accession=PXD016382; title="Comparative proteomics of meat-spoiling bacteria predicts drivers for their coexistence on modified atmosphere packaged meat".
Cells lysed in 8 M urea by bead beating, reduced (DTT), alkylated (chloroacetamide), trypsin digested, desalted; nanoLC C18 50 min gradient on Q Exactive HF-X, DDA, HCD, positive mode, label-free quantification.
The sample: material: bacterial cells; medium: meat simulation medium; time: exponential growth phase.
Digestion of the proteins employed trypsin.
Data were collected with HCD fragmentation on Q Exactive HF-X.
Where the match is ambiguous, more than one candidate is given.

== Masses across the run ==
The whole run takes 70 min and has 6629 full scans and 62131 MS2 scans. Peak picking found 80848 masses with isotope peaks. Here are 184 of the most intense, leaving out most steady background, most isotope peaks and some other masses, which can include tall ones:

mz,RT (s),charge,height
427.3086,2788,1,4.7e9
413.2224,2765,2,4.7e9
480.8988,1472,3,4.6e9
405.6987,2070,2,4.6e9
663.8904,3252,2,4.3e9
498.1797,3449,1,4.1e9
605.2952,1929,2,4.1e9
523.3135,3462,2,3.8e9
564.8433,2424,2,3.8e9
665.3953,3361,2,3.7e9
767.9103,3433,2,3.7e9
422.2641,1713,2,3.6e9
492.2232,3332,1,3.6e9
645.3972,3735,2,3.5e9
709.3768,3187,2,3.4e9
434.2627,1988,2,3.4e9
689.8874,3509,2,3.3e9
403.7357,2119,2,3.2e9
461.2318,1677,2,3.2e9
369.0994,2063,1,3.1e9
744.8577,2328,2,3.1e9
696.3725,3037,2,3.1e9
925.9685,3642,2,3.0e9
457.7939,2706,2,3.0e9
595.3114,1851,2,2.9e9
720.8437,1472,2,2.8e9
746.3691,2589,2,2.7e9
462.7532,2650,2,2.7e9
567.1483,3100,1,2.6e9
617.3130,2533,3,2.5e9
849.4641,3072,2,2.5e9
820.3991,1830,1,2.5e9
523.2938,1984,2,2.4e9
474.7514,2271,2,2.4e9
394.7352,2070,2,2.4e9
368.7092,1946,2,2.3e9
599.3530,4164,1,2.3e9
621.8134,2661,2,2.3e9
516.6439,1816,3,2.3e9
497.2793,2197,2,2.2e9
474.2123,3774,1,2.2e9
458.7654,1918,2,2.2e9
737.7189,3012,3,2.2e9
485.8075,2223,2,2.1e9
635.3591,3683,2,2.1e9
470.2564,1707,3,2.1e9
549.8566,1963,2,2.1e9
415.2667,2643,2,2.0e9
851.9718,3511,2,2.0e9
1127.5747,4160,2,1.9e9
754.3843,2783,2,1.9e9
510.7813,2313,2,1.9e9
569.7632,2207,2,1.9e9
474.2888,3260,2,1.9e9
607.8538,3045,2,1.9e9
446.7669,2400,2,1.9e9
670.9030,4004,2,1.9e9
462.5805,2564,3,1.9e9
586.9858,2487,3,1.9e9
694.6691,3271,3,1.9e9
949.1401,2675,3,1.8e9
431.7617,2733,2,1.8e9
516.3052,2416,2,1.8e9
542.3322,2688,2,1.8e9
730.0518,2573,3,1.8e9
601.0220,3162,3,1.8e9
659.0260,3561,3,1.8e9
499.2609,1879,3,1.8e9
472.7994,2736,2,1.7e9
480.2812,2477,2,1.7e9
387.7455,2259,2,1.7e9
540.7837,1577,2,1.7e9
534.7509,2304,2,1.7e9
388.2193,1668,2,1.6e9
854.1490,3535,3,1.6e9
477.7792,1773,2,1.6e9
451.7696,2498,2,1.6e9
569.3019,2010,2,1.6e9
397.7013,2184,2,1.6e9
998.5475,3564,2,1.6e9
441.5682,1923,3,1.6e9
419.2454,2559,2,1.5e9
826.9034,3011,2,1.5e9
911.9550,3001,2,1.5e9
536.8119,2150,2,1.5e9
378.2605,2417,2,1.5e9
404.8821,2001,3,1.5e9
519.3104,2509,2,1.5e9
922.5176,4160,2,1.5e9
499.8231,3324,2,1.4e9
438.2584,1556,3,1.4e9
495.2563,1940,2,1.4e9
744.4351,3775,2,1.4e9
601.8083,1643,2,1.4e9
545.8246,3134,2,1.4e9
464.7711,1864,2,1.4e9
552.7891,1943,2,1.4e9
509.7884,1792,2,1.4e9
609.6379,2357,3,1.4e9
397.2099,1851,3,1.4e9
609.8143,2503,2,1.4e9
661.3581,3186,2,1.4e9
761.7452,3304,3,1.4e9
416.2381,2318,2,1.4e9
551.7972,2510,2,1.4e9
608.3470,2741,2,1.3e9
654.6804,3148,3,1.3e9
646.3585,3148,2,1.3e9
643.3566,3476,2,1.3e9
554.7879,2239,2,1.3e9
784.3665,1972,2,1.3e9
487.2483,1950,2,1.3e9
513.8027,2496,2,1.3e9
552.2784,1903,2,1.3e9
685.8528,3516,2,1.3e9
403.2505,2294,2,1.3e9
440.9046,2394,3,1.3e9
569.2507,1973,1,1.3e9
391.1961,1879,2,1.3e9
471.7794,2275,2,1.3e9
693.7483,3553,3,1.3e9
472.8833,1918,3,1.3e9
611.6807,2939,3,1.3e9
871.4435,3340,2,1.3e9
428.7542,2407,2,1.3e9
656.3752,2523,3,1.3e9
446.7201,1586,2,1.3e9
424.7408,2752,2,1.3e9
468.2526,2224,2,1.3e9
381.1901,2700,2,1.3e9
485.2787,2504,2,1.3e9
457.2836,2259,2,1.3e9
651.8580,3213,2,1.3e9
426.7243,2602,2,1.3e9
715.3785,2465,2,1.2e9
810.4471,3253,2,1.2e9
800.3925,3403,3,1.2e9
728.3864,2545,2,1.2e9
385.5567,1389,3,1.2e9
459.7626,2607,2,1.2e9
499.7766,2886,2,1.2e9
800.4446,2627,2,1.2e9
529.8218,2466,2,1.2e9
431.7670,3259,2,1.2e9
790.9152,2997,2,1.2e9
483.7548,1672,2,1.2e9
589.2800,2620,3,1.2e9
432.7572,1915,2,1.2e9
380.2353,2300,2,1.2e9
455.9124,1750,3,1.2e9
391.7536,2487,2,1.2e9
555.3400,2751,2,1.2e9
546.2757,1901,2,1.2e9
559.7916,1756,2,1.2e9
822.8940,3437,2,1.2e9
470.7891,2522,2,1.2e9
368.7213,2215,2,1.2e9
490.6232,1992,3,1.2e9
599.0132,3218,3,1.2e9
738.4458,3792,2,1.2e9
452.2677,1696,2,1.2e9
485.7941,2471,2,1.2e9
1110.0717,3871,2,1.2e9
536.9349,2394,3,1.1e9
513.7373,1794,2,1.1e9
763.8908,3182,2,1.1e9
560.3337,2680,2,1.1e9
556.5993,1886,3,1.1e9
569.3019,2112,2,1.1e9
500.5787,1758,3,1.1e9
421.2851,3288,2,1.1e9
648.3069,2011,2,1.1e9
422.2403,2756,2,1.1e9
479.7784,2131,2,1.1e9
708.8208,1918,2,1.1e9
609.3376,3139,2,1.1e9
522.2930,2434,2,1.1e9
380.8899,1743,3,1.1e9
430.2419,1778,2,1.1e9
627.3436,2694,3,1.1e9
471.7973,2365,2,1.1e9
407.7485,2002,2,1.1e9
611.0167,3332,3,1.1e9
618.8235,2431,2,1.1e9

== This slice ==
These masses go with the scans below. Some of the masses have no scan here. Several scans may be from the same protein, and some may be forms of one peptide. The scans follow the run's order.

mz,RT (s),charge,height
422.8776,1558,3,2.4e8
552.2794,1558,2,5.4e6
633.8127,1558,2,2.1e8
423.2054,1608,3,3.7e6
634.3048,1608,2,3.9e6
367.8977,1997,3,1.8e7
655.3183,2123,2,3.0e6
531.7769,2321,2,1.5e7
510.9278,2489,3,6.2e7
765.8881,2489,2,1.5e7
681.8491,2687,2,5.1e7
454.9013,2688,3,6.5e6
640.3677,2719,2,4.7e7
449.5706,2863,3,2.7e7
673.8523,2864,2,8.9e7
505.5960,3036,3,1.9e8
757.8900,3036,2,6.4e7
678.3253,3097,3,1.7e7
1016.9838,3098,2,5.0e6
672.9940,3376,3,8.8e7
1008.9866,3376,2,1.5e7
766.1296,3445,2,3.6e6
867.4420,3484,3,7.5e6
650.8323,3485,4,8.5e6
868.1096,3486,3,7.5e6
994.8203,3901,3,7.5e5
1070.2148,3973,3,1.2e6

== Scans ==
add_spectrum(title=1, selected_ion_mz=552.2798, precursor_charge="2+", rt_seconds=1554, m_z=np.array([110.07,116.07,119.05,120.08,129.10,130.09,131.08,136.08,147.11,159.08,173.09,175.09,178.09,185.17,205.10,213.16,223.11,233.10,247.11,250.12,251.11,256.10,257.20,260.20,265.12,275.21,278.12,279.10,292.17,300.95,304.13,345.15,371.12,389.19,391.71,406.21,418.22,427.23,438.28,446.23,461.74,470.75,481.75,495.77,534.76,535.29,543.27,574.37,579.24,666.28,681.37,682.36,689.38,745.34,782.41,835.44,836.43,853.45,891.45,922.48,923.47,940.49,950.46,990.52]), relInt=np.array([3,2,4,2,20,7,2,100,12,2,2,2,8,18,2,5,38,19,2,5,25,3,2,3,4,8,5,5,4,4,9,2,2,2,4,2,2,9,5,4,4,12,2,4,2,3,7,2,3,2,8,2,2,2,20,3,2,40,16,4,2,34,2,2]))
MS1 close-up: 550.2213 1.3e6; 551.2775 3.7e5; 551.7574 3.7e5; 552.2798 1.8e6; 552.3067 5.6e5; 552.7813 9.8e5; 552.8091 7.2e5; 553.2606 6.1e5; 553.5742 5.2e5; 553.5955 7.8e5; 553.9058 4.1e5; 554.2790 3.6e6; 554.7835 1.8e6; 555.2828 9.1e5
Putative peptide: YSATENYKK [very high, 99%]
Matched peaks: {"y1-H2O": 129.10, "y1-NH3": 130.09, "internal-SA-CO": 131.08, "Y immonium": 136.08, "y1": 147.11, "internal-SA": 159.08, "internal-AT": 173.09, "a2": 223.11, "b2-H2O": 233.10, "internal-NY-CO": 250.12, "b2": 251.11, "y2-H2O": 257.20, "y2": 275.21, "internal-NY": 278.12, "internal-YK": 292.17, "b3-H2O": 304.13, "internal-TEN": 345.15, "y6²⁺": 391.71, "internal-NYK": 406.21, "y7-H2O²⁺": 418.22, "y7²⁺": 427.23, "y3": 438.28, "y8-H2O²⁺": 461.74, "y8²⁺": 470.75, "y4-NH3": 535.29, "precursor-H2O²⁺": 543.27, "b6": 666.28, "y5": 681.37, "y6": 782.41, "y7-H2O": 835.44, "y7-NH3": 836.43, "y7": 853.45, "y8-H2O": 922.48, "y8-NH3": 923.47, "y8": 940.49}

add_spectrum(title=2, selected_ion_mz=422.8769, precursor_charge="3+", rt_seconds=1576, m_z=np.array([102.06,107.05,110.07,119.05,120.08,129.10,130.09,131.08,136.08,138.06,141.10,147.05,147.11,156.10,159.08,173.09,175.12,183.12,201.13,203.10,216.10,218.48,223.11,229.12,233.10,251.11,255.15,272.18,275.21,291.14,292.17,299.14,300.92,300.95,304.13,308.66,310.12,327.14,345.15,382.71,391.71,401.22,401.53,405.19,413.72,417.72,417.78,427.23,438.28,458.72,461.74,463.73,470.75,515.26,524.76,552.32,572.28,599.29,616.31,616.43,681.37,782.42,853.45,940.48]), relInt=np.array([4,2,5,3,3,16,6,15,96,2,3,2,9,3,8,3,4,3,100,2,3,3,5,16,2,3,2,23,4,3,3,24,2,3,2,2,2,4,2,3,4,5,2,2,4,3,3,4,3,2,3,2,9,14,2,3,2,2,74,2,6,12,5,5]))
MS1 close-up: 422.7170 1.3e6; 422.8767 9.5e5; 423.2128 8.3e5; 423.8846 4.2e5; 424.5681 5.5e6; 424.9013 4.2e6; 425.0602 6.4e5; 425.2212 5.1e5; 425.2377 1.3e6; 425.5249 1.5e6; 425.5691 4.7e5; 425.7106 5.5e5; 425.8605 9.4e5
Against scan 1, the neutral mass is about 163.06 Da heavier. The two peak together, so the shorter may have broken off the longer in the ion source. Shared peaks include scan 1's y3, y5, y6, y6²⁺, y7, y7²⁺, y8 and y8²⁺.
Putative peptide: YYSATENYKK [very high, 99%]
Matched peaks: {"E immonium": 102.06, "y1-H2O": 129.10, "y1-NH3": 130.09, "Y immonium": 136.08, "y1": 147.11, "y2": 275.21, "a2": 299.14, "b2": 327.14, "internal-TEN": 345.15, "y6-H2O²⁺": 382.71, "y6²⁺": 391.71, "y7²⁺": 427.23, "y3": 438.28, "y8-H2O²⁺": 461.74, "y8²⁺": 470.75, "y4": 552.32, "y5": 681.37, "y6": 782.42, "y7": 853.45, "y8": 940.48}

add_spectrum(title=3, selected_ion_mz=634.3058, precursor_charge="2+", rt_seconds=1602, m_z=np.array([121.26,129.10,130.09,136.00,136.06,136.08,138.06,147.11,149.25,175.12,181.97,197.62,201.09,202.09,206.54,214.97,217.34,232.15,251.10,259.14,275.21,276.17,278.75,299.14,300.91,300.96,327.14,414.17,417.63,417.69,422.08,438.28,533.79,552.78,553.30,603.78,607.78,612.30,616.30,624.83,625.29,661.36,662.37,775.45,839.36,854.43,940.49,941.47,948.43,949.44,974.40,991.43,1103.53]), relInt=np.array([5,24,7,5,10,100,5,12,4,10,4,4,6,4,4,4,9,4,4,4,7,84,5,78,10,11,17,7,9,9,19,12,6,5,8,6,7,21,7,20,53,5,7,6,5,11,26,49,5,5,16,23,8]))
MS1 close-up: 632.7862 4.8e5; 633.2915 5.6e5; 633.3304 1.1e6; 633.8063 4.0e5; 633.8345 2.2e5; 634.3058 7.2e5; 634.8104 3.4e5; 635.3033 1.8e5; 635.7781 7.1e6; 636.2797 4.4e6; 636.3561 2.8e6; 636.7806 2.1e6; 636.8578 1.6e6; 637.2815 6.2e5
Relative to scan 2, this peptide measures about 0.99 Da heavier. Recurring here: scan 2's b2, y1, y2 and y3. Moved by the same mass: scan 2's y4 to 553.30, y7 to 854.43, y8 to 941.47.
Putative peptide: YYSATEN[Deamidated]YKK [very high, 98%]
Matched peaks: {"y1-H2O": 129.10, "y1-NH3": 130.09, "Y immonium": 136.08, "y1": 147.11, "internal-YS": 251.10, "y2": 275.21, "a2": 299.14, "b2": 327.14, "b3": 414.17, "y3": 438.28, "y9²⁺": 552.78, "y4": 553.30, "precursor-H2O²⁺": 625.29, "y7": 854.43, "y8": 941.47}

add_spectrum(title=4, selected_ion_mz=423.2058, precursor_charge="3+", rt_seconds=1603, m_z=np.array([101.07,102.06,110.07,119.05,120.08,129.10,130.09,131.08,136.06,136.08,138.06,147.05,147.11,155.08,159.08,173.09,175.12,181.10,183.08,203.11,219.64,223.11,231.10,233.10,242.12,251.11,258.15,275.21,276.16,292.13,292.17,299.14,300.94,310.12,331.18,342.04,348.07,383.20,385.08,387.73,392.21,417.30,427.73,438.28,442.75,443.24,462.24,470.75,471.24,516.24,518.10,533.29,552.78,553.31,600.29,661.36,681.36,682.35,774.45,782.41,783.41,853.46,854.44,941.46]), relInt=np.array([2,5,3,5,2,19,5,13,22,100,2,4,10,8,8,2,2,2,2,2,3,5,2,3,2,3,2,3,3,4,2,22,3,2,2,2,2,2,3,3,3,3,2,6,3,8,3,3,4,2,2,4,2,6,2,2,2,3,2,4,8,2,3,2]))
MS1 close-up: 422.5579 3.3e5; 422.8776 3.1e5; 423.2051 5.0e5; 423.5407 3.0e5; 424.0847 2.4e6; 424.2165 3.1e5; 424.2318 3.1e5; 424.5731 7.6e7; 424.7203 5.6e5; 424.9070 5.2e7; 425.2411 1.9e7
Same neutral mass as scan 3, in a different charge state and at about the same time. Recurring here: scan 3's y1, y2, y3, y4, y7, y8 and y9²⁺.
Putative peptide: YYSATEN[Deamidated]YKK [very high, 99%]
Matched peaks: {"E immonium": 102.06, "y1-H2O": 129.10, "y1-NH3": 130.09, "internal-SA-CO": 131.08, "Y immonium": 136.08, "y1": 147.11, "internal-AT-H2O": 155.08, "internal-SA": 159.08, "internal-AT": 173.09, "internal-TE-CO": 203.11, "y3²⁺": 219.64, "internal-YS-CO": 223.11, "internal-TE": 231.10, "internal-YS-H2O": 233.10, "internal-YS": 251.11, "y2": 275.21, "internal-YK": 292.17, "a2": 299.14, "y6-H2O²⁺": 383.20, "y6²⁺": 392.21, "y7²⁺": 427.73, "y3": 438.28, "y8-H2O²⁺": 462.24, "y8²⁺": 471.24, "y9²⁺": 552.78, "y4": 553.31, "y5": 682.35, "y6": 783.41, "y7": 854.44, "y8": 941.46}

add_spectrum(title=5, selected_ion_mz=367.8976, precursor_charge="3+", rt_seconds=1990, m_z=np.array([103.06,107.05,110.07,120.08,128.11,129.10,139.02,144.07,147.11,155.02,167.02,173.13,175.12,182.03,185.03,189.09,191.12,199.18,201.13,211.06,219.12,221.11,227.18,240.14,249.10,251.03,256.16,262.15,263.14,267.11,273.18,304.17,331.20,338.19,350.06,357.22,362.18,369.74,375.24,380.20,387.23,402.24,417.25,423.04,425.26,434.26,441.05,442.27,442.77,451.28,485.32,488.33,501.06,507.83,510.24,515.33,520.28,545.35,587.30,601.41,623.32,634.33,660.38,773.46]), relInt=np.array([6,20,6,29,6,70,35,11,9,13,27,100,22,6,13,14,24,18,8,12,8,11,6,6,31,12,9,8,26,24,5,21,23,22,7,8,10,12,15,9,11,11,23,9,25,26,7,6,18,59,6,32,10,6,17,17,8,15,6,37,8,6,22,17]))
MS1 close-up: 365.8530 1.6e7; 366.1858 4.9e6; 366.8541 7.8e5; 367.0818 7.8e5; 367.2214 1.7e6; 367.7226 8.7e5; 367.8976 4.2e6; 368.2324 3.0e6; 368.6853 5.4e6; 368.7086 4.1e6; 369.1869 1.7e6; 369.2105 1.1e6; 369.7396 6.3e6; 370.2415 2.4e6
Putative peptide: SIKLDKLER [very high, 99%]
Matched peaks: {"a2": 173.13, "y1": 175.12, "b2": 201.13, "y4²⁺": 273.18, "y2": 304.17, "internal-KLD": 357.22, "y6²⁺": 387.23, "y3": 417.25, "y7-H2O²⁺": 442.27, "y7-NH3²⁺": 442.77, "y7²⁺": 451.28, "internal-KLDK": 485.32, "y8²⁺": 507.83, "y4": 545.35, "y5": 660.38, "y6": 773.46}

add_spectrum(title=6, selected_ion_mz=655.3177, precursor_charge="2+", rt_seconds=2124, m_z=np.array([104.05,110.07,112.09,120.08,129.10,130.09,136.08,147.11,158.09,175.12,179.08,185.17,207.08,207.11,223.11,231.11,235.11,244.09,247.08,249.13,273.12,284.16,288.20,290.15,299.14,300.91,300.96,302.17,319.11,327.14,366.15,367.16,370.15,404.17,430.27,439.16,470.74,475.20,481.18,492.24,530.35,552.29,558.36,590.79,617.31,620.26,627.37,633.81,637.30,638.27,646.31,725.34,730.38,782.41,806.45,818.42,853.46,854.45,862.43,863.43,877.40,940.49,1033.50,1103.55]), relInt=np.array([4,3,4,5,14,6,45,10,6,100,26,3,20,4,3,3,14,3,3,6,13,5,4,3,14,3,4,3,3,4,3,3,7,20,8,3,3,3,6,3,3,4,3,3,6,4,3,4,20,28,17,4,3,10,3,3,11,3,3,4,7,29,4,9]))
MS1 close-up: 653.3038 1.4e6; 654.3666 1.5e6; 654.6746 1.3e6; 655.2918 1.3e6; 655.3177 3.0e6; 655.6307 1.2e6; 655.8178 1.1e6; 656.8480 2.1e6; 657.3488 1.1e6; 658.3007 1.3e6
Relative to scan 2, the neutral mass is about 43.01 Da heavier. Recurring here: that scan's y1, y6, y7, y8 and y8²⁺. Moved by the same mass: that scan's b2 to 370.15.
Putative peptide: [Carbamyl]-YYSATENYKK [high, 85%]
Matched peaks: {"y1-H2O": 129.10, "y1-NH3": 130.09, "Y immonium": 136.08, "y1": 147.11, "a1": 179.08, "b1": 207.08, "b2": 370.15, "b3-H2O": 439.16, "y8²⁺": 470.74, "precursor-H2O²⁺": 646.31, "y6": 782.41, "y7": 853.46, "y8": 940.49, "y9": 1103.55}

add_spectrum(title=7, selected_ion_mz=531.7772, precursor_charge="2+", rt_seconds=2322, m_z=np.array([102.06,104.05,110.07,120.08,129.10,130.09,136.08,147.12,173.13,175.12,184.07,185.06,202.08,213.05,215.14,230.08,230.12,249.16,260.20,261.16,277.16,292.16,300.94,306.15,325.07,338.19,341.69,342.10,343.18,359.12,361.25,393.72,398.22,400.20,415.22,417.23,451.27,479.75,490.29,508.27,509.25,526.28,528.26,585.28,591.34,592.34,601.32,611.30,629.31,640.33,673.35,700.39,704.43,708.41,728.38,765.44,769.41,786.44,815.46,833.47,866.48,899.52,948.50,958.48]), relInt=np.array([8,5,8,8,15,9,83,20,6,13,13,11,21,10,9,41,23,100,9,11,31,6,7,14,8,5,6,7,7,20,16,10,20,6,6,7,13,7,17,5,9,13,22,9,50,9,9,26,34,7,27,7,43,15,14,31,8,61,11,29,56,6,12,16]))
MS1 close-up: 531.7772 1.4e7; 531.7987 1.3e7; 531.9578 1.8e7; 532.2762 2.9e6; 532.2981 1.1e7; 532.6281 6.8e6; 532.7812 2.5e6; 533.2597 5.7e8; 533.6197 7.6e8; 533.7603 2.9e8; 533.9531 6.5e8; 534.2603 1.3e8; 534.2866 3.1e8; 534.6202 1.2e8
Putative peptide: NDELTETLK [very high, 99%]
Matched peaks: {"E immonium": 102.06, "y1-H2O": 129.10, "y1-NH3": 130.09, "y1": 147.12, "a2": 202.08, "b2-NH3": 213.05, "b2": 230.08, "y2": 260.20, "b3-NH3": 342.10, "b3": 359.12, "y3": 361.25, "y4": 490.29, "y5": 591.34, "y6": 704.43, "y7-H2O": 815.46, "y7": 833.47, "y8": 948.50}
Another precursor seems to contribute: RADGQTVTGGSILYR, charge 3, m/z 531.96; its peaks: y1 175.12, y2 338.19, b3 343.18, b4 400.20, y3 451.27, b5 528.26, b6 629.31, y6 708.41, b7 728.38, y7 765.44, y8 866.48

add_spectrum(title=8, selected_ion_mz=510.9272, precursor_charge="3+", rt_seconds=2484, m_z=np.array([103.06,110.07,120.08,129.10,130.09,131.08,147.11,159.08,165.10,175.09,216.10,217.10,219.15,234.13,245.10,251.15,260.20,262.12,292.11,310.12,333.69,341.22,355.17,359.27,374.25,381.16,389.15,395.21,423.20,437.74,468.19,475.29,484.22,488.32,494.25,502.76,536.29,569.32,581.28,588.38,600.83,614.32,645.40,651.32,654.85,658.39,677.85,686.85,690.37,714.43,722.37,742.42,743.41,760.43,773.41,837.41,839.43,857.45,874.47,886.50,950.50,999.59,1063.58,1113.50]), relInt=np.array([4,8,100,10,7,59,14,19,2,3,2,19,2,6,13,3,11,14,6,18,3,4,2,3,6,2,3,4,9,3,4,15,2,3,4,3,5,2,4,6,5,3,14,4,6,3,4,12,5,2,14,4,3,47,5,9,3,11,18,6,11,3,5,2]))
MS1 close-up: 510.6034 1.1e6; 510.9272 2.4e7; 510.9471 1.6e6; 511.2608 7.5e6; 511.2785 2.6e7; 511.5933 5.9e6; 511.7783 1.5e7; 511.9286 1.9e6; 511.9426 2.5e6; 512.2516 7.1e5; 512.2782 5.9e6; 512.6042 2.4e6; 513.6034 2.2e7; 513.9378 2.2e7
Putative peptide: SAGDHLLDSM[Oxidation]EVIK [very high, 99%]
Matched peaks: {"H immonium": 110.07, "y1-H2O": 129.10, "y1-NH3": 130.09, "a2": 131.08, "y1": 147.11, "b2": 159.08, "b3": 216.10, "y2": 260.20, "internal-GDH": 310.12, "y3": 359.27, "internal-AGDH": 381.16, "internal-GDHL": 423.20, "b5": 468.19, "y4": 488.32, "b6": 581.28, "y10²⁺": 600.83, "y12-CH4SO²⁺": 654.85, "y6-CH4SO": 658.39, "y12-H2O²⁺": 677.85, "y12²⁺": 686.85, "y7-CH4SO": 773.41, "y7": 837.41, "y8-CH4SO": 886.50, "y8": 950.50, "y9-CH4SO": 999.59, "y9": 1063.58}

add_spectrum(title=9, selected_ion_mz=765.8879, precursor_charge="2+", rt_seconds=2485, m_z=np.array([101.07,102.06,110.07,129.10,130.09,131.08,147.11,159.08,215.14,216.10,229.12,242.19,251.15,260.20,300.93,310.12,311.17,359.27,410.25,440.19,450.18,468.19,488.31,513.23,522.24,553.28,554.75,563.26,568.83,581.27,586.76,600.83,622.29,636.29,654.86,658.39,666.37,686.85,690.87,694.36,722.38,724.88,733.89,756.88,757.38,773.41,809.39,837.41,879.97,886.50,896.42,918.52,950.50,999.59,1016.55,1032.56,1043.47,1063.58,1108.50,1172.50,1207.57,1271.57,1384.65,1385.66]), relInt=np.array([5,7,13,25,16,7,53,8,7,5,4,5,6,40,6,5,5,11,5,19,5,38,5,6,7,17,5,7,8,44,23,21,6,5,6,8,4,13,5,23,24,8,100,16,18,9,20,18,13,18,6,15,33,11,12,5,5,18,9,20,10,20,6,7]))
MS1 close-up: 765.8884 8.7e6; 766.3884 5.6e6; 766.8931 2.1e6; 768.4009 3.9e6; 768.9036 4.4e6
The same neutral mass as scan 8, in a different charge state and at about the same time. Recurring here: that scan's y2, y3, y4, y7, y8, y9, y10²⁺ and y12²⁺.
Putative peptide: SAGDHLLDSM[Oxidation]EVIK [very high, 99%]
Matched peaks: {"E immonium": 102.06, "H immonium": 110.07, "y1-H2O": 129.10, "y1-NH3": 130.09, "a2": 131.08, "y1": 147.11, "b2": 159.08, "b3": 216.10, "internal-LD": 229.12, "y2-H2O": 242.19, "internal-HL": 251.15, "y2": 260.20, "internal-GDH": 310.12, "y3": 359.27, "a5": 440.19, "b5-H2O": 450.18, "b5": 468.19, "y4": 488.31, "b10-H2O²⁺": 513.23, "b10²⁺": 522.24, "a6": 553.28, "b6-H2O": 563.26, "y10-CH4SO²⁺": 568.83, "b6": 581.27, "b11²⁺": 586.76, "y10²⁺": 600.83, "b12²⁺": 636.29, "a7": 666.37, "y12²⁺": 686.85, "b7": 694.36, "y6": 722.38, "precursor-CH4SO²⁺": 733.89, "precursor-H2O²⁺": 756.88, "precursor-H2O²⁺ isotope": 757.38, "y7-CH4SO": 773.41, "b8": 809.39, "y7": 837.41, "y8-CH4SO": 886.50, "b9": 896.42, "y8": 950.50, "y9-CH4SO": 999.59, "b10": 1043.47, "y9": 1063.58, "b11-CH4SO": 1108.50, "b11": 1172.50, "b12-CH4SO": 1207.57, "b12": 1271.57, "b13": 1384.65, "b13 isotope": 1385.66}

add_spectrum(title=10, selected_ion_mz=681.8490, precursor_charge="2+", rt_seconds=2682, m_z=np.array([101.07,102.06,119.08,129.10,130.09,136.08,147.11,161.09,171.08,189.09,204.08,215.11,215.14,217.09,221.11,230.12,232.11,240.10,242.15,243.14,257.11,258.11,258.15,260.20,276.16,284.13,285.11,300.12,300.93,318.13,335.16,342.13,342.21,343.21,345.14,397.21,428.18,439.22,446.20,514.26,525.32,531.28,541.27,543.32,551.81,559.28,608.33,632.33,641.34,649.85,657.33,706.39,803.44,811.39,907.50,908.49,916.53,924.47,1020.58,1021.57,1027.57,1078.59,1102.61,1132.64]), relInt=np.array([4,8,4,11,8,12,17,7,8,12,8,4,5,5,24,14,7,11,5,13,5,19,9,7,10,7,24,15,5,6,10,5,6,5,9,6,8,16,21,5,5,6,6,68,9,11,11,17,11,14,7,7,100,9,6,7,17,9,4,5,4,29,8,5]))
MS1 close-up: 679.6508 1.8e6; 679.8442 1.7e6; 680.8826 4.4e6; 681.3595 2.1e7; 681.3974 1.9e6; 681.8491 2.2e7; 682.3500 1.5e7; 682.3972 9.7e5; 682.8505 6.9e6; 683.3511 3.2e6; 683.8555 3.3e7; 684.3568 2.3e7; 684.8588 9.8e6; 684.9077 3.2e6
Putative peptide: M[Oxidation]HGLENLLYEK [very high, 99%]
Matched peaks: {"E immonium": 102.06, "y1-H2O": 129.10, "y1-NH3": 130.09, "Y immonium": 136.08, "y1": 147.11, "b2-CH4SO": 221.11, "a2": 257.11, "y2-H2O": 258.15, "y2": 276.16, "b2": 285.11, "b3": 342.13, "y3": 439.22, "y9-NH3²⁺": 531.28, "y10²⁺": 608.33, "precursor-CH4SO²⁺": 649.85, "b7": 811.39, "y7": 908.49, "b8": 924.47, "y8": 1021.57, "y9": 1078.59}

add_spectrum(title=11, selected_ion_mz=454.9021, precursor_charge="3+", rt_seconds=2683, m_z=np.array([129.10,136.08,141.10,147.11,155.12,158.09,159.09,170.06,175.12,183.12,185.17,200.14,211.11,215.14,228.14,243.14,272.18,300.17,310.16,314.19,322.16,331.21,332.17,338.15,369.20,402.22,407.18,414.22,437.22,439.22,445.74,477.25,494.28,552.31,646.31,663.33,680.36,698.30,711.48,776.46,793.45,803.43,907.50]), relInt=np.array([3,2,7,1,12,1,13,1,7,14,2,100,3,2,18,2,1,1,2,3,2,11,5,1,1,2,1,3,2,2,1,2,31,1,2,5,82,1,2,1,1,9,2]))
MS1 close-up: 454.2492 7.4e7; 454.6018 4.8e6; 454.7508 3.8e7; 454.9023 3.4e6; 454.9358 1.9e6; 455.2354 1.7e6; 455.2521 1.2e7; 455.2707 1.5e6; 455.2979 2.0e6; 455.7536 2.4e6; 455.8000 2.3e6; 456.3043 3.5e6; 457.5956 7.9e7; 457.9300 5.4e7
Putative peptide: M[Oxidation]HGLENLLYEK [high, 90%]
Matched peaks: {"y1-H2O": 129.10, "Y immonium": 136.08, "y1": 147.11, "y3-H2O²⁺": 211.11, "y3": 439.22, "y7-H2O²⁺": 445.74, "y4": 552.31, "b6": 698.30}

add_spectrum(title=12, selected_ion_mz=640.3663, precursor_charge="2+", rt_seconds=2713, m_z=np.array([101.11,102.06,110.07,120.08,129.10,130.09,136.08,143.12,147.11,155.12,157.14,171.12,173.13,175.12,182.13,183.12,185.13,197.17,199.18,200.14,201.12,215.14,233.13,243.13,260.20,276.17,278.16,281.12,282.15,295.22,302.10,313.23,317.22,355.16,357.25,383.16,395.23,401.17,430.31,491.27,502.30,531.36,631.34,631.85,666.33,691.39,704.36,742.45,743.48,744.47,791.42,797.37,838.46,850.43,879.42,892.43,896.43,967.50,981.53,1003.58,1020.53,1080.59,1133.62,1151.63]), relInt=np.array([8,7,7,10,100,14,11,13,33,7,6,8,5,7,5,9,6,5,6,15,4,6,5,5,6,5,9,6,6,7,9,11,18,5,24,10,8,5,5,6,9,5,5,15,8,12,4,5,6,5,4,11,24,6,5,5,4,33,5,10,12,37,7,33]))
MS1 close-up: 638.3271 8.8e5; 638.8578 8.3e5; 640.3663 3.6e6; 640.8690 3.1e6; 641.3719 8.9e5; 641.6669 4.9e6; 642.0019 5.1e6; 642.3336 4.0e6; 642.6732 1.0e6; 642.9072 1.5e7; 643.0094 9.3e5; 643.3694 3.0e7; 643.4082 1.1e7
Putative peptide: KAIEFC[Carbamidomethyl]TIGIK [very high, 99%]
Matched peaks: {"a1": 101.11, "E immonium": 102.06, "F immonium": 120.08, "y1-H2O": 129.10, "y1-NH3": 130.09, "internal-IG-CO": 143.12, "y1": 147.11, "internal-AI-CO": 157.14, "internal-IG": 171.12, "b2-H2O": 182.13, "b2-NH3": 183.12, "internal-AI": 185.13, "b2": 200.14, "internal-TI": 215.14, "internal-IE": 243.13, "y2": 260.20, "b3-H2O": 295.22, "b3": 313.23, "y3": 317.22, "y4": 430.31, "y5": 531.36, "precursor-NH3²⁺": 631.85, "y6": 691.39, "y7": 838.46, "b7": 850.43, "y8": 967.50, "b9": 1020.53, "y9": 1080.59, "b10": 1133.62, "y10": 1151.63}

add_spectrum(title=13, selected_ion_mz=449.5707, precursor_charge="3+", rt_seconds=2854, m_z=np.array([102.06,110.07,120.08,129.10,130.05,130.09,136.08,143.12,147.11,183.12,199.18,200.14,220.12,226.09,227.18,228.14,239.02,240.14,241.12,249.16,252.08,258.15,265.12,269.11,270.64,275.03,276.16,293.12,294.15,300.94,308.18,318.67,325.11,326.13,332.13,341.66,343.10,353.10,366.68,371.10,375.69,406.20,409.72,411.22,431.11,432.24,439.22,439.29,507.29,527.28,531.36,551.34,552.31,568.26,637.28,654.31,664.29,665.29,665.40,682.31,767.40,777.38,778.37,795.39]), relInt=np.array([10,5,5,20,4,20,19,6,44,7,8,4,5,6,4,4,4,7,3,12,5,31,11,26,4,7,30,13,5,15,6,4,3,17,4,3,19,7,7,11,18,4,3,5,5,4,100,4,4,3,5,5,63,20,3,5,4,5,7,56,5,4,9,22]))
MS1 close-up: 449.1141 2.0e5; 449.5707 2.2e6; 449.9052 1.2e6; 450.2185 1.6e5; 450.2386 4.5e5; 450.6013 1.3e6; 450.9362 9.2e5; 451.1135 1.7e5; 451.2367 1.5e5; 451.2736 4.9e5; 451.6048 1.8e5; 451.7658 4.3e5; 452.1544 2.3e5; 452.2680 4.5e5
Relative to scan 10, this peptide measures about 15.99 Da lighter. Shared peaks include that scan's y1, y2 and y3. Shifted by that mass: scan 10's b2 to 269.11, b3 to 326.13, b7 to 795.39.
Putative peptide: MHGLENLLYEK [very high, 99%]
Matched peaks: {"E immonium": 102.06, "H immonium": 110.07, "y1-H2O": 129.10, "y1-NH3": 130.09, "Y immonium": 136.08, "y1": 147.11, "internal-LL-CO": 199.18, "internal-NL-CO": 200.14, "y3²⁺": 220.12, "internal-LL": 227.18, "internal-NL": 228.14, "a2": 241.12, "y2-H2O": 258.15, "internal-YE-CO": 265.12, "b2": 269.11, "y2": 276.16, "internal-YE": 293.12, "b3": 326.13, "b6²⁺": 341.66, "internal-LYE": 406.20, "y3": 439.22, "y4": 552.31, "b5": 568.26, "a6": 654.31, "b6-H2O": 664.29, "b6-NH3": 665.29, "y5": 665.40, "b6": 682.31, "b7-H2O": 777.38, "b7-NH3": 778.37, "b7": 795.39}

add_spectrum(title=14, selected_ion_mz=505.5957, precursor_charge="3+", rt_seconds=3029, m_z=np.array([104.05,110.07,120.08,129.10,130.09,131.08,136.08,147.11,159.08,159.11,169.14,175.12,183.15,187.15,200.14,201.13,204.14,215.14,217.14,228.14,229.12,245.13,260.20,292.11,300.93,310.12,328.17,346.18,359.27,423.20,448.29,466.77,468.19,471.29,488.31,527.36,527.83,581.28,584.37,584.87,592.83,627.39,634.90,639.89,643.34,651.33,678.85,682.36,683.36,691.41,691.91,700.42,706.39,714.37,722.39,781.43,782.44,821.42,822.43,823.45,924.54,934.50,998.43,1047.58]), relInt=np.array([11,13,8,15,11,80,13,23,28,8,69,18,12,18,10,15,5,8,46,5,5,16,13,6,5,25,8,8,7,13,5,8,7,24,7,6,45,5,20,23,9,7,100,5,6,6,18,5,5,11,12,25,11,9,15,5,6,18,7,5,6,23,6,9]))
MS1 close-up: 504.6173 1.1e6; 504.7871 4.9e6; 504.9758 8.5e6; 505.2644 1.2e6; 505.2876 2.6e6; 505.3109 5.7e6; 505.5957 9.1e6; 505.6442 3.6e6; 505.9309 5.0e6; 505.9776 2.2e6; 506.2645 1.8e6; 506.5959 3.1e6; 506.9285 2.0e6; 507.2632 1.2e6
Relative to scan 8, the neutral mass is about 15.99 Da lighter. The peaks in common include scan 8's b2, b5, b6, y1, y2, y3 and y4. Moved by the same mass, divided by the ion's charge: that scan's y7 to 821.42, y8 to 934.50, y9 to 1047.58, y10²⁺ to 592.83, y12²⁺ to 678.85.
Putative peptide: SAGDHLLDSMEVIK [very high, 99%]
Matched peaks: {"M immonium": 104.05, "H immonium": 110.07, "y1-H2O": 129.10, "y1-NH3": 130.09, "a2": 131.08, "y1": 147.11, "b2": 159.08, "y2": 260.20, "internal-GDH": 310.12, "y3": 359.27, "internal-GDHL": 423.20, "b5": 468.19, "y4-NH3": 471.29, "y4": 488.31, "b6": 581.28, "y10²⁺": 592.83, "y12²⁺": 678.85, "y6": 706.39, "y13²⁺": 714.37, "y7": 821.42, "y8": 934.50, "y9": 1047.58}

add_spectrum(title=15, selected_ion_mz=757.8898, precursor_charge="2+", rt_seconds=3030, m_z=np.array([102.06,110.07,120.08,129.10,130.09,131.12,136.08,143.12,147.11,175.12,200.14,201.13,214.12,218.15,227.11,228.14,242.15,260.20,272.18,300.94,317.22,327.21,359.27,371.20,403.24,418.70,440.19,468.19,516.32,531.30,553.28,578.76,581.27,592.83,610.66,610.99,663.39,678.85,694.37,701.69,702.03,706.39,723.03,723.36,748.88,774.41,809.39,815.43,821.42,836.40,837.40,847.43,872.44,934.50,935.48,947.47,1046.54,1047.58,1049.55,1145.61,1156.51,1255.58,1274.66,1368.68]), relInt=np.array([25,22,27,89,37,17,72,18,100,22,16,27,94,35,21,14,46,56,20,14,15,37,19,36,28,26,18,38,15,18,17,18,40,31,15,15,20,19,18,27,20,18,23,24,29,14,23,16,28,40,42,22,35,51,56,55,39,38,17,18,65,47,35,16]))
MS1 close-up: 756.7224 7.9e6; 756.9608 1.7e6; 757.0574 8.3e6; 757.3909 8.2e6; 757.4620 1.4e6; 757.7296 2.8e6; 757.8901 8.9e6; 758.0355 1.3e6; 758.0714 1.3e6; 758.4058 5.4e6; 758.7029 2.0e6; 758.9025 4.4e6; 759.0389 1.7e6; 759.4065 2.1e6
The same neutral mass as scan 14, in a different charge state and at about the same time. Shared peaks include scan 14's y2, y3, y6, y7, y8, y9, y10²⁺ and y12²⁺.
Putative peptide: SAGDHLLDSMEVIK [very high, 99%]
Matched peaks: {"E immonium": 102.06, "H immonium": 110.07, "y1-H2O": 129.10, "y1-NH3": 130.09, "y1": 147.11, "y2": 260.20, "y3": 359.27, "a5": 440.19, "b5": 468.19, "a6": 553.28, "b11²⁺": 578.76, "b6": 581.27, "y10²⁺": 592.83, "y12²⁺": 678.85, "b7": 694.37, "y6": 706.39, "precursor-H2O²⁺": 748.88, "b8": 809.39, "y7": 821.42, "y8": 934.50, "y9": 1047.58, "b11": 1156.51, "b12": 1255.58, "b13": 1368.68}
Another precursor seems to contribute: LQEVVGNFIDEPR, charge 2, m/z 758.41; its peaks: y1 175.12, b2 242.15, y2 272.18, b3 371.20, y8 947.47, y9 1046.54, y10 1145.61, y11 1274.66

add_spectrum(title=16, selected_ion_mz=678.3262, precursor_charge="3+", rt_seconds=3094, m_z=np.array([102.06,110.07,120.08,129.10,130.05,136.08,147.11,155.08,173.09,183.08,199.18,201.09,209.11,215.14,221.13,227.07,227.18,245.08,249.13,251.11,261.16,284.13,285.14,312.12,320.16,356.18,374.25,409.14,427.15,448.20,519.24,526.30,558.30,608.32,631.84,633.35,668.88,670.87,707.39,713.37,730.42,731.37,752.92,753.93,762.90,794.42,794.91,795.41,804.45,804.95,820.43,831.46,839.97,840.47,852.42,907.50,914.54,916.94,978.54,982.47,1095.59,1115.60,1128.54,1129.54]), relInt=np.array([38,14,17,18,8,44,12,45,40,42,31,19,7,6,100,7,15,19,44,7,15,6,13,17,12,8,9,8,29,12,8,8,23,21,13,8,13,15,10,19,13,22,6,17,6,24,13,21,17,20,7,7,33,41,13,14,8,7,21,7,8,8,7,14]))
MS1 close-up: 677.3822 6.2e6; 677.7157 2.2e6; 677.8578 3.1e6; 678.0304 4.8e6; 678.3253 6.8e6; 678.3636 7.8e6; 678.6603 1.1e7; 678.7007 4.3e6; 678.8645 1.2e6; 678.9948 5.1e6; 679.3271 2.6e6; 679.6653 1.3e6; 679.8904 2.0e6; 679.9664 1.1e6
Putative peptide: EAEDYYFHALSVSM[Oxidation]LNK [very high, 99%]
Matched peaks: {"a1": 102.06, "H immonium": 110.07, "F immonium": 120.08, "y1-H2O": 129.10, "Y immonium": 136.08, "y1": 147.11, "a2": 173.09, "b2-H2O": 183.08, "b2": 201.09, "internal-HA": 209.11, "internal-ED-H2O": 227.07, "internal-ED": 245.08, "y2": 261.16, "internal-FH": 285.14, "b3-H2O": 312.12, "internal-FHA": 356.18, "y3": 374.25, "b4-H2O": 427.15, "internal-YFH": 448.20, "internal-YFHA": 519.24, "y10-CH4SO²⁺": 526.30, "y10²⁺": 558.30, "y5": 608.32, "y11²⁺": 631.84, "y6": 707.39, "y12²⁺": 713.37, "y7-CH4SO": 730.42, "y13-CH4SO²⁺": 762.90, "y7": 794.42, "y13²⁺": 794.91, "y13²⁺ isotope": 795.41, "y14-CH4SO²⁺": 820.43, "y14²⁺": 852.42, "y8": 907.50, "y9-CH4SO": 914.54, "y15²⁺": 916.94, "y9": 978.54, "y10": 1115.60}

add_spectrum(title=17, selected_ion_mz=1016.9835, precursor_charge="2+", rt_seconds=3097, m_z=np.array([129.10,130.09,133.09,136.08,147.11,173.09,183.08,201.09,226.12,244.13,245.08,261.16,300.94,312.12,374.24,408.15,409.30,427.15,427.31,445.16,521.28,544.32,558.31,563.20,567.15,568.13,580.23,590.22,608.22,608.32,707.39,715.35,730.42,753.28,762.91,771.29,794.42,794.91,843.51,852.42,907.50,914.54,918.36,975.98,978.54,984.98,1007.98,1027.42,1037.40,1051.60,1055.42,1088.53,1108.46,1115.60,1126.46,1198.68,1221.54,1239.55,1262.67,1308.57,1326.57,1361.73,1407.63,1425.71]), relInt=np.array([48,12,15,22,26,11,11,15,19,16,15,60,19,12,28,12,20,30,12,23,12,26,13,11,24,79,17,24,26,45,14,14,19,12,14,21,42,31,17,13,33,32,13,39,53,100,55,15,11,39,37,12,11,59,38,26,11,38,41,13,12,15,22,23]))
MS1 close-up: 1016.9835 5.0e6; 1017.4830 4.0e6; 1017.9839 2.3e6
The same neutral mass as scan 16, at another charge and at about the same time. Shared peaks include scan 16's y6, y7, y8, y9, y10, y10²⁺, y13²⁺ and y14²⁺.
Putative peptide: EAEDYYFHALSVSM[Oxidation]LNK [very high, 99%]
Matched peaks: {"y1-H2O": 129.10, "y1-NH3": 130.09, "Y immonium": 136.08, "y1": 147.11, "a2": 173.09, "b2-H2O": 183.08, "b2": 201.09, "y2-NH3": 244.13, "internal-ED": 245.08, "y2": 261.16, "b3-H2O": 312.12, "y3": 374.24, "internal-EDY": 408.15, "b4-H2O": 427.15, "b4": 445.16, "y4": 521.28, "y5-CH4SO": 544.32, "y10²⁺": 558.31, "a5": 580.23, "b5-H2O": 590.22, "b5": 608.22, "y5": 608.32, "y6": 707.39, "y7-CH4SO": 730.42, "b6-H2O": 753.28, "y13-CH4SO²⁺": 762.91, "b6": 771.29, "y7": 794.42, "y13²⁺": 794.91, "y8-CH4SO": 843.51, "y14²⁺": 852.42, "y8": 907.50, "y9-CH4SO": 914.54, "b7": 918.36, "y9": 978.54, "precursor-CH4SO²⁺": 984.98, "precursor-H2O²⁺": 1007.98, "y10-CH4SO": 1051.60, "b8": 1055.42, "b9-H2O": 1108.46, "y10": 1115.60, "b9": 1126.46, "y11-CH4SO": 1198.68, "b10-H2O": 1221.54, "b10": 1239.55, "y11": 1262.67, "b11-H2O": 1308.57, "b11": 1326.57, "b12-H2O": 1407.63}

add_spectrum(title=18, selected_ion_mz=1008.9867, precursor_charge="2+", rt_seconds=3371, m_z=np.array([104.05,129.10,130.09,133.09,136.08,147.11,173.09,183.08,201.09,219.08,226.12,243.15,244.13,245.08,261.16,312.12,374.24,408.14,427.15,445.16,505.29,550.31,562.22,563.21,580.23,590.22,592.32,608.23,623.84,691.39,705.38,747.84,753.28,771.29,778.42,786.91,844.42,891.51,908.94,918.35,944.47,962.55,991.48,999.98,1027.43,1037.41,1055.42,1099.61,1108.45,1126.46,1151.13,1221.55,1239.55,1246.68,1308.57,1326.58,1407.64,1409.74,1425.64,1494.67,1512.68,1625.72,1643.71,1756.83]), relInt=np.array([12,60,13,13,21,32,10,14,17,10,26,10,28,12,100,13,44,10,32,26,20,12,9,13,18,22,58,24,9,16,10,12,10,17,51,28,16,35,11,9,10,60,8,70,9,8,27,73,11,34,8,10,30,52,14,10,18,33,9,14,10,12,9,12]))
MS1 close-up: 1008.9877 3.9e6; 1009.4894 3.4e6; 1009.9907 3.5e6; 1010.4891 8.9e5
Against scan 17, this peptide measures about 15.99 Da lighter. Recurring here: that scan's b6, b8, b9, b10, b11, y1, y2 and y3. Moved by the same mass: scan 17's y4 to 505.29, y5 to 592.32, y6 to 691.39, y7 to 778.42, y8 to 891.51.
Putative peptide: EAEDYYFHALSVSMLNK [very high, 99%]
Matched peaks: {"M immonium": 104.05, "y1-H2O": 129.10, "y1-NH3": 130.09, "Y immonium": 136.08, "y1": 147.11, "a2": 173.09, "b2-H2O": 183.08, "b2": 201.09, "internal-SM": 219.08, "y2-H2O": 243.15, "y2-NH3": 244.13, "internal-ED": 245.08, "y2": 261.16, "b3-H2O": 312.12, "y3": 374.24, "internal-EDY": 408.14, "b4-H2O": 427.15, "b4": 445.16, "y4": 505.29, "y10²⁺": 550.31, "a5": 580.23, "b5-H2O": 590.22, "y5": 592.32, "b5": 608.23, "y11²⁺": 623.84, "y6": 691.39, "y12²⁺": 705.38, "b13-H2O²⁺": 747.84, "b6-H2O": 753.28, "b6": 771.29, "y7": 778.42, "y13²⁺": 786.91, "y14²⁺": 844.42, "y8": 891.51, "y15²⁺": 908.94, "y16²⁺": 944.47, "y9": 962.55, "precursor-H2O²⁺": 999.98, "a8": 1027.43, "b8-H2O": 1037.41, "b8": 1055.42, "y10": 1099.61, "b9-H2O": 1108.45, "b9": 1126.46, "b10": 1239.55, "y11": 1246.68, "b11-H2O": 1308.57, "b11": 1326.58, "b12-H2O": 1407.64, "y12": 1409.74, "b12": 1425.64, "b13-H2O": 1494.67, "b13": 1512.68, "b14-H2O": 1625.72}

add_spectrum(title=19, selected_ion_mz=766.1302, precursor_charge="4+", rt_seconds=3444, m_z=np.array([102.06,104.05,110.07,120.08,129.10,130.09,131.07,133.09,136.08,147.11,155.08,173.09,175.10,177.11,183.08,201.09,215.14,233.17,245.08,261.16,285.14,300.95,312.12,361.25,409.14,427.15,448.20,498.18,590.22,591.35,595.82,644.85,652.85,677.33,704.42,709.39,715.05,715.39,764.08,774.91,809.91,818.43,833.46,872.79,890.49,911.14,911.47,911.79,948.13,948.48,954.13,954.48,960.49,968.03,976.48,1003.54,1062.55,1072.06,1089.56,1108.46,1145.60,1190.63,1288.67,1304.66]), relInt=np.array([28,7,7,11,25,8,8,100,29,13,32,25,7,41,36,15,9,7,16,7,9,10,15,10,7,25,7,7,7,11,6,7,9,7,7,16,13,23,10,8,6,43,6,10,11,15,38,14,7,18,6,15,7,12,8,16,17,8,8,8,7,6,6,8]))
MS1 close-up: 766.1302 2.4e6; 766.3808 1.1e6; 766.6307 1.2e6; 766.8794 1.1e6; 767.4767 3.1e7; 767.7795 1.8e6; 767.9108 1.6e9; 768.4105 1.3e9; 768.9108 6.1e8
Putative peptide: EAEDYYFHALSVSMLNKNDELTETLK picked at isotope +1 [very high, 99%]
Matched peaks: {"a1": 102.06, "M immonium": 104.05, "H immonium": 110.07, "F immonium": 120.08, "y1-H2O": 129.10, "y1-NH3": 130.09, "Y immonium": 136.08, "y1": 147.11, "a2": 173.09, "b2-H2O": 183.08, "b2": 201.09, "internal-LT": 215.14, "internal-ED": 245.08, "internal-FH": 285.14, "b3-H2O": 312.12, "y3": 361.25, "b4-H2O": 427.15, "internal-YFH": 448.20, "b5-H2O": 590.22, "y5": 591.35, "y10²⁺": 595.82, "y11²⁺": 652.85, "y6": 704.42, "y12²⁺": 709.39, "y19³⁺": 715.05, "y19³⁺ isotope": 715.39, "y20³⁺": 764.08, "y13²⁺": 774.91, "y14-NH3²⁺": 809.91, "y14²⁺": 818.43, "y7": 833.46, "y22³⁺": 872.79, "y23³⁺": 911.14, "y16²⁺": 911.47, "y8": 948.48, "y24³⁺": 954.13, "y17²⁺": 968.03, "y18²⁺": 1003.54, "y9": 1062.55, "y19²⁺": 1072.06, "b9-H2O": 1108.46, "y20²⁺": 1145.60, "y10": 1190.63, "y11": 1304.66}

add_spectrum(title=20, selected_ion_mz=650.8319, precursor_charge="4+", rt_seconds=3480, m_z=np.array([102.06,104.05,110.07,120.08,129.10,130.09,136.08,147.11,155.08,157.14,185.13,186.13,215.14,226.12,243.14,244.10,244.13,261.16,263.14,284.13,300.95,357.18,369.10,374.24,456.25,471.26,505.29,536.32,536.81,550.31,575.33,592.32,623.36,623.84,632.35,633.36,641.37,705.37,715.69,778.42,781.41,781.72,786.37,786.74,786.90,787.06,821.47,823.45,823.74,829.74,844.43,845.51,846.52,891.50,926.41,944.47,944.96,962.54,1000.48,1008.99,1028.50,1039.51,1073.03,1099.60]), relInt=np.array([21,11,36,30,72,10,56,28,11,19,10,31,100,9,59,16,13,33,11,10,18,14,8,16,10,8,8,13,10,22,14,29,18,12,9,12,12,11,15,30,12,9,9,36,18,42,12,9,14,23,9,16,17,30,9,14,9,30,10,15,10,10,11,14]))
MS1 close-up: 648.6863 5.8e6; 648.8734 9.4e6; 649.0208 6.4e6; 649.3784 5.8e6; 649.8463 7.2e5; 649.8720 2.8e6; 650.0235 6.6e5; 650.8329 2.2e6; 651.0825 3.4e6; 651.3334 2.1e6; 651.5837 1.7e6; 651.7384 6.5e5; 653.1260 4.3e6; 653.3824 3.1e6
Relative to scan 18, this peptide measures about 583.34 Da heavier. Recurring here: that scan's y9, y10, y10²⁺, y11²⁺, y12²⁺, y13²⁺, y14²⁺ and y16²⁺. Moved by the same mass: scan 18's b4 to 1028.50 (b9 here).
Putative peptide: LENVKEAEDYYFHALSVSMLNK [very high, 99%]
Matched peaks: {"E immonium": 102.06, "M immonium": 104.05, "H immonium": 110.07, "F immonium": 120.08, "y1-H2O": 129.10, "y1-NH3": 130.09, "Y immonium": 136.08, "y1": 147.11, "internal-AL-CO": 157.14, "internal-AL": 185.13, "a2": 215.14, "b2": 243.14, "internal-EN": 244.10, "y2-NH3": 244.13, "y2": 261.16, "b3": 357.18, "y3": 374.24, "b4": 456.25, "internal-ENVK": 471.26, "y4": 505.29, "y10²⁺": 550.31, "y5": 592.32, "y11²⁺": 623.84, "y12²⁺": 705.37, "y18³⁺": 715.69, "y7": 778.42, "y13²⁺": 786.90, "y21³⁺": 829.74, "y14²⁺": 844.43, "y8": 891.50, "y16²⁺": 944.47, "y9": 962.54, "y17-NH3²⁺": 1000.48, "y17²⁺": 1008.99, "b9": 1028.50, "b18-H2O²⁺": 1039.51, "y18²⁺": 1073.03, "y10": 1099.60}

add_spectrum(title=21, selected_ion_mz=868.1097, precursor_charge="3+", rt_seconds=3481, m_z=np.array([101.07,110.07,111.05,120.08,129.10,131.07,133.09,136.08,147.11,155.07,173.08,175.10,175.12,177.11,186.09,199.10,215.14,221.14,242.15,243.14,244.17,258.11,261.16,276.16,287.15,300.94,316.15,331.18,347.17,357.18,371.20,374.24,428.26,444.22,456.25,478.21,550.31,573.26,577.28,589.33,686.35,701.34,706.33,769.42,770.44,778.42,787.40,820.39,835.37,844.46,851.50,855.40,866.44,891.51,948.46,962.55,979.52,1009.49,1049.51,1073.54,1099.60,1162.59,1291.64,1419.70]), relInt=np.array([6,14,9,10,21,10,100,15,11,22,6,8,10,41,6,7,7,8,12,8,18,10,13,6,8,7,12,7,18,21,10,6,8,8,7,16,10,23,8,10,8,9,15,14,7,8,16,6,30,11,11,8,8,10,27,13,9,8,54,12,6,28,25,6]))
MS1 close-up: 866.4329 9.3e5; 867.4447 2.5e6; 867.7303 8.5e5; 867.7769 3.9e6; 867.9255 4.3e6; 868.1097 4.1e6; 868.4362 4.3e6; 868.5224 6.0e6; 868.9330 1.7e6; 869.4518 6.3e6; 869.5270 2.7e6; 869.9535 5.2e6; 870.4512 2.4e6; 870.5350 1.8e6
Putative peptide: LENVKEAEDYYFHALSVSMLNK picked at isotope +2 [high, 90%]
Matched peaks: {"H immonium": 110.07, "F immonium": 120.08, "y1-H2O": 129.10, "Y immonium": 136.08, "y1": 147.11, "a2": 215.14, "b2": 243.14, "y2": 261.16, "b3": 357.18, "y3": 374.24, "a4": 428.26, "b4": 456.25, "y10²⁺": 550.31, "y7": 778.42, "b14²⁺": 855.40, "y8": 891.51, "y9": 962.55, "y10": 1099.60}

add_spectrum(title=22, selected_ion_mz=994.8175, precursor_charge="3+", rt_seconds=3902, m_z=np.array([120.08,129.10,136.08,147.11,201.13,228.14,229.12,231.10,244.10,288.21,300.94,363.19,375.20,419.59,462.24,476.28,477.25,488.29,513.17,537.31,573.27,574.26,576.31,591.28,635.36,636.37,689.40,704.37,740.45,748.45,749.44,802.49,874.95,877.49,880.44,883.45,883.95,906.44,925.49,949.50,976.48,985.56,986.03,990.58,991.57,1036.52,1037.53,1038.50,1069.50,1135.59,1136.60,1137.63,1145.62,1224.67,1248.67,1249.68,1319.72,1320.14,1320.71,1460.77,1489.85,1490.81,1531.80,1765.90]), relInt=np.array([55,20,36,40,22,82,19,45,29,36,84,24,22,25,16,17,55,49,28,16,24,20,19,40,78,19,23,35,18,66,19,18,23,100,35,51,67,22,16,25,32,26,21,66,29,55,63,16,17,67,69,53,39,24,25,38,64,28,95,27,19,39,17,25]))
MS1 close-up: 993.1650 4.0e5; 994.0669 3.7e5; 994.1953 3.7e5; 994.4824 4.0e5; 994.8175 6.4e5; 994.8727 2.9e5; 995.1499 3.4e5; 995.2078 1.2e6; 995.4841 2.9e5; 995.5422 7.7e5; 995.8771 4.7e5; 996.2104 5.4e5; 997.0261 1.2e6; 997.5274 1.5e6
Putative peptide: INFSEISDYM[Oxidation]PTNDNSFIEIFNQVK picked at isotope +1 [very high, 99%]
Matched peaks: {"F immonium": 120.08, "y1-H2O": 129.10, "Y immonium": 136.08, "y1": 147.11, "b2": 228.14, "b3": 375.20, "b4": 462.24, "y4": 488.29, "internal-SDYM[Oxidation]": 513.17, "b5-H2O": 573.27, "b5-NH3": 574.26, "b5": 591.28, "y5": 635.36, "b6": 704.37, "y6": 748.45, "y15-NH3²⁺": 874.95, "y7": 877.49, "y15²⁺": 883.45, "y15²⁺ isotope": 883.95, "b8": 906.44, "y8": 990.58, "y17²⁺": 1038.50, "b9": 1069.50, "y9": 1137.63, "y10": 1224.67, "y11-H2O": 1320.71, "y15": 1765.90}

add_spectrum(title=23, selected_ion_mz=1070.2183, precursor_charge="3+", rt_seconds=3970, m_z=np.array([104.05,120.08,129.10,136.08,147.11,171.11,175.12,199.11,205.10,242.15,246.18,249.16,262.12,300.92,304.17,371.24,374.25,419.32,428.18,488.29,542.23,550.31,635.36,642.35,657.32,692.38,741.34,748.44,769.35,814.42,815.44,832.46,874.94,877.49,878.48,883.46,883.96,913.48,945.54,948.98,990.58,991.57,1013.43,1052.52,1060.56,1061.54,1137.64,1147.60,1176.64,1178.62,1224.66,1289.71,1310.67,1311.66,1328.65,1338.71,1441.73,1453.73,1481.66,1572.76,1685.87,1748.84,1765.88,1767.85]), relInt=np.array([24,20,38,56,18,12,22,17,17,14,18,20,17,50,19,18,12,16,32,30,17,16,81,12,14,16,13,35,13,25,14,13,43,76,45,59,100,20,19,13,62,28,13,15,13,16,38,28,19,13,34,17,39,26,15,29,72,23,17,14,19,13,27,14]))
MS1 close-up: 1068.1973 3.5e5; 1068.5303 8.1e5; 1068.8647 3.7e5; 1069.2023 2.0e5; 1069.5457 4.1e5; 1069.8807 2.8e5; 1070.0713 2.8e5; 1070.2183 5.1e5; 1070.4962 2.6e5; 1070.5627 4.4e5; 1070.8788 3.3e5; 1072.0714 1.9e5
Putative peptide: LKINFSEISDYMPTNDNSFIEIFNQVK picked at isotope +2 [very high, 98%]
Matched peaks: {"M immonium": 104.05, "F immonium": 120.08, "y1-H2O": 129.10, "Y immonium": 136.08, "y1": 147.11, "internal-PT-CO": 171.11, "internal-PT": 199.11, "y2": 246.18, "internal-NF": 262.12, "y3": 374.25, "internal-PTND": 428.18, "y4": 488.29, "internal-PTNDN": 542.23, "y5": 635.36, "y6": 748.44, "b7-NH3": 815.44, "b7": 832.46, "y15-NH3²⁺": 874.94, "y7": 877.49, "y15²⁺": 883.46, "y15²⁺ isotope": 883.96, "b8": 945.54, "y16²⁺": 948.98, "y8": 990.58, "y9": 1137.64, "b10": 1147.60, "y10": 1224.66, "b11": 1310.67, "y11": 1338.71, "b12": 1441.73, "y12": 1453.73, "y15-NH3": 1748.84, "y15": 1765.88}

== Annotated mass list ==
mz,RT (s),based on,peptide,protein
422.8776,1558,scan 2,YYSATENYKK,Helix-turn-helix transcriptional regulator (A0AAW9JW89)
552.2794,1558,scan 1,YSATENYKK,Helix-turn-helix transcriptional regulator (A0AAW9JW89)
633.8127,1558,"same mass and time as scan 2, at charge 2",YYSATENYKK,Helix-turn-helix transcriptional regulator (A0AAW9JW89)
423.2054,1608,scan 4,YYSATEN[Deamidated]YKK,Helix-turn-helix transcriptional regulator (A0AAW9JW89)
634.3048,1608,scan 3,YYSATEN[Deamidated]YKK,Helix-turn-helix transcriptional regulator (A0AAW9JW89)
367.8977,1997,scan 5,SIKLDKLER,Helix-turn-helix transcriptional regulator (A0AAW9JW89)
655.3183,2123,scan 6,[Carbamyl]-YYSATENYKK,Helix-turn-helix transcriptional regulator (A0AAW9JW89)
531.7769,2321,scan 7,NDELTETLK,Helix-turn-helix transcriptional regulator (A0AAW9JW89)
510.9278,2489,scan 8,SAGDHLLDSM[Oxidation]EVIK,Helix-turn-helix transcriptional regulator (A0AAW9JW89)
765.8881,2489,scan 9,SAGDHLLDSM[Oxidation]EVIK,Helix-turn-helix transcriptional regulator (A0AAW9JW89)
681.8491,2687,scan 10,M[Oxidation]HGLENLLYEK,Helix-turn-helix transcriptional regulator (A0AAW9JW89)
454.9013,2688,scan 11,M[Oxidation]HGLENLLYEK,Helix-turn-helix transcriptional regulator (A0AAW9JW89)
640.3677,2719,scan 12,KAIEFC[Carbamidomethyl]TIGIK,Helix-turn-helix transcriptional regulator (A0AAW9JW89)
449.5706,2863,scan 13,MHGLENLLYEK,Helix-turn-helix transcriptional regulator (A0AAW9JW89)
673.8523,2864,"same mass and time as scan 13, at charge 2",MHGLENLLYEK,Helix-turn-helix transcriptional regulator (A0AAW9JW89)
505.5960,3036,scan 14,SAGDHLLDSMEVIK,Helix-turn-helix transcriptional regulator (A0AAW9JW89)
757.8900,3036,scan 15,SAGDHLLDSMEVIK,Helix-turn-helix transcriptional regulator (A0AAW9JW89)
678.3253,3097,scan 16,EAEDYYFHALSVSM[Oxidation]LNK,Helix-turn-helix transcriptional regulator (A0AAW9JW89)
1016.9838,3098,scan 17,EAEDYYFHALSVSM[Oxidation]LNK,Helix-turn-helix transcriptional regulator (A0AAW9JW89)
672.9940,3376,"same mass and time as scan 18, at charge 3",EAEDYYFHALSVSMLNK,Helix-turn-helix transcriptional regulator (A0AAW9JW89)
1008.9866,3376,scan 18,EAEDYYFHALSVSMLNK,Helix-turn-helix transcriptional regulator (A0AAW9JW89)
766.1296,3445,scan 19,EAEDYYFHALSVSMLNKNDELTETLK picked at isotope +1,Helix-turn-helix transcriptional regulator (A0AAW9JW89)
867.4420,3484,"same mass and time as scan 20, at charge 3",LENVKEAEDYYFHALSVSMLNK,Helix-turn-helix transcriptional regulator (A0AAW9JW89)
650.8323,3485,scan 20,LENVKEAEDYYFHALSVSMLNK,Helix-turn-helix transcriptional regulator (A0AAW9JW89)
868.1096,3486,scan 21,LENVKEAEDYYFHALSVSMLNK picked at isotope +2,Helix-turn-helix transcriptional regulator (A0AAW9JW89)
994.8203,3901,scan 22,INFSEISDYM[Oxidation]PTNDNSFIEIFNQVK picked at isotope +1,Helix-turn-helix transcriptional regulator (A0AAW9JW89)
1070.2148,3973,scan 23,LKINFSEISDYMPTNDNSFIEIFNQVK picked at isotope +2,Helix-turn-helix transcriptional regulator (A0AAW9JW89)

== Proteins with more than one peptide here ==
- Scans 1, 2, 3, 4, 5, 6, 7, 8, 9, 10, 11, 12, 13, 14, 15, 16, 17, 18, 19, 20, 21, 22 and 23: 12 peptides of Helix-turn-helix transcriptional regulator (RAK27_03760, A0AAW9JW89). These scans cover residues 54-80, 98-106, 187-200, 208-227, 235-245 and 252-282 of its 296 residues.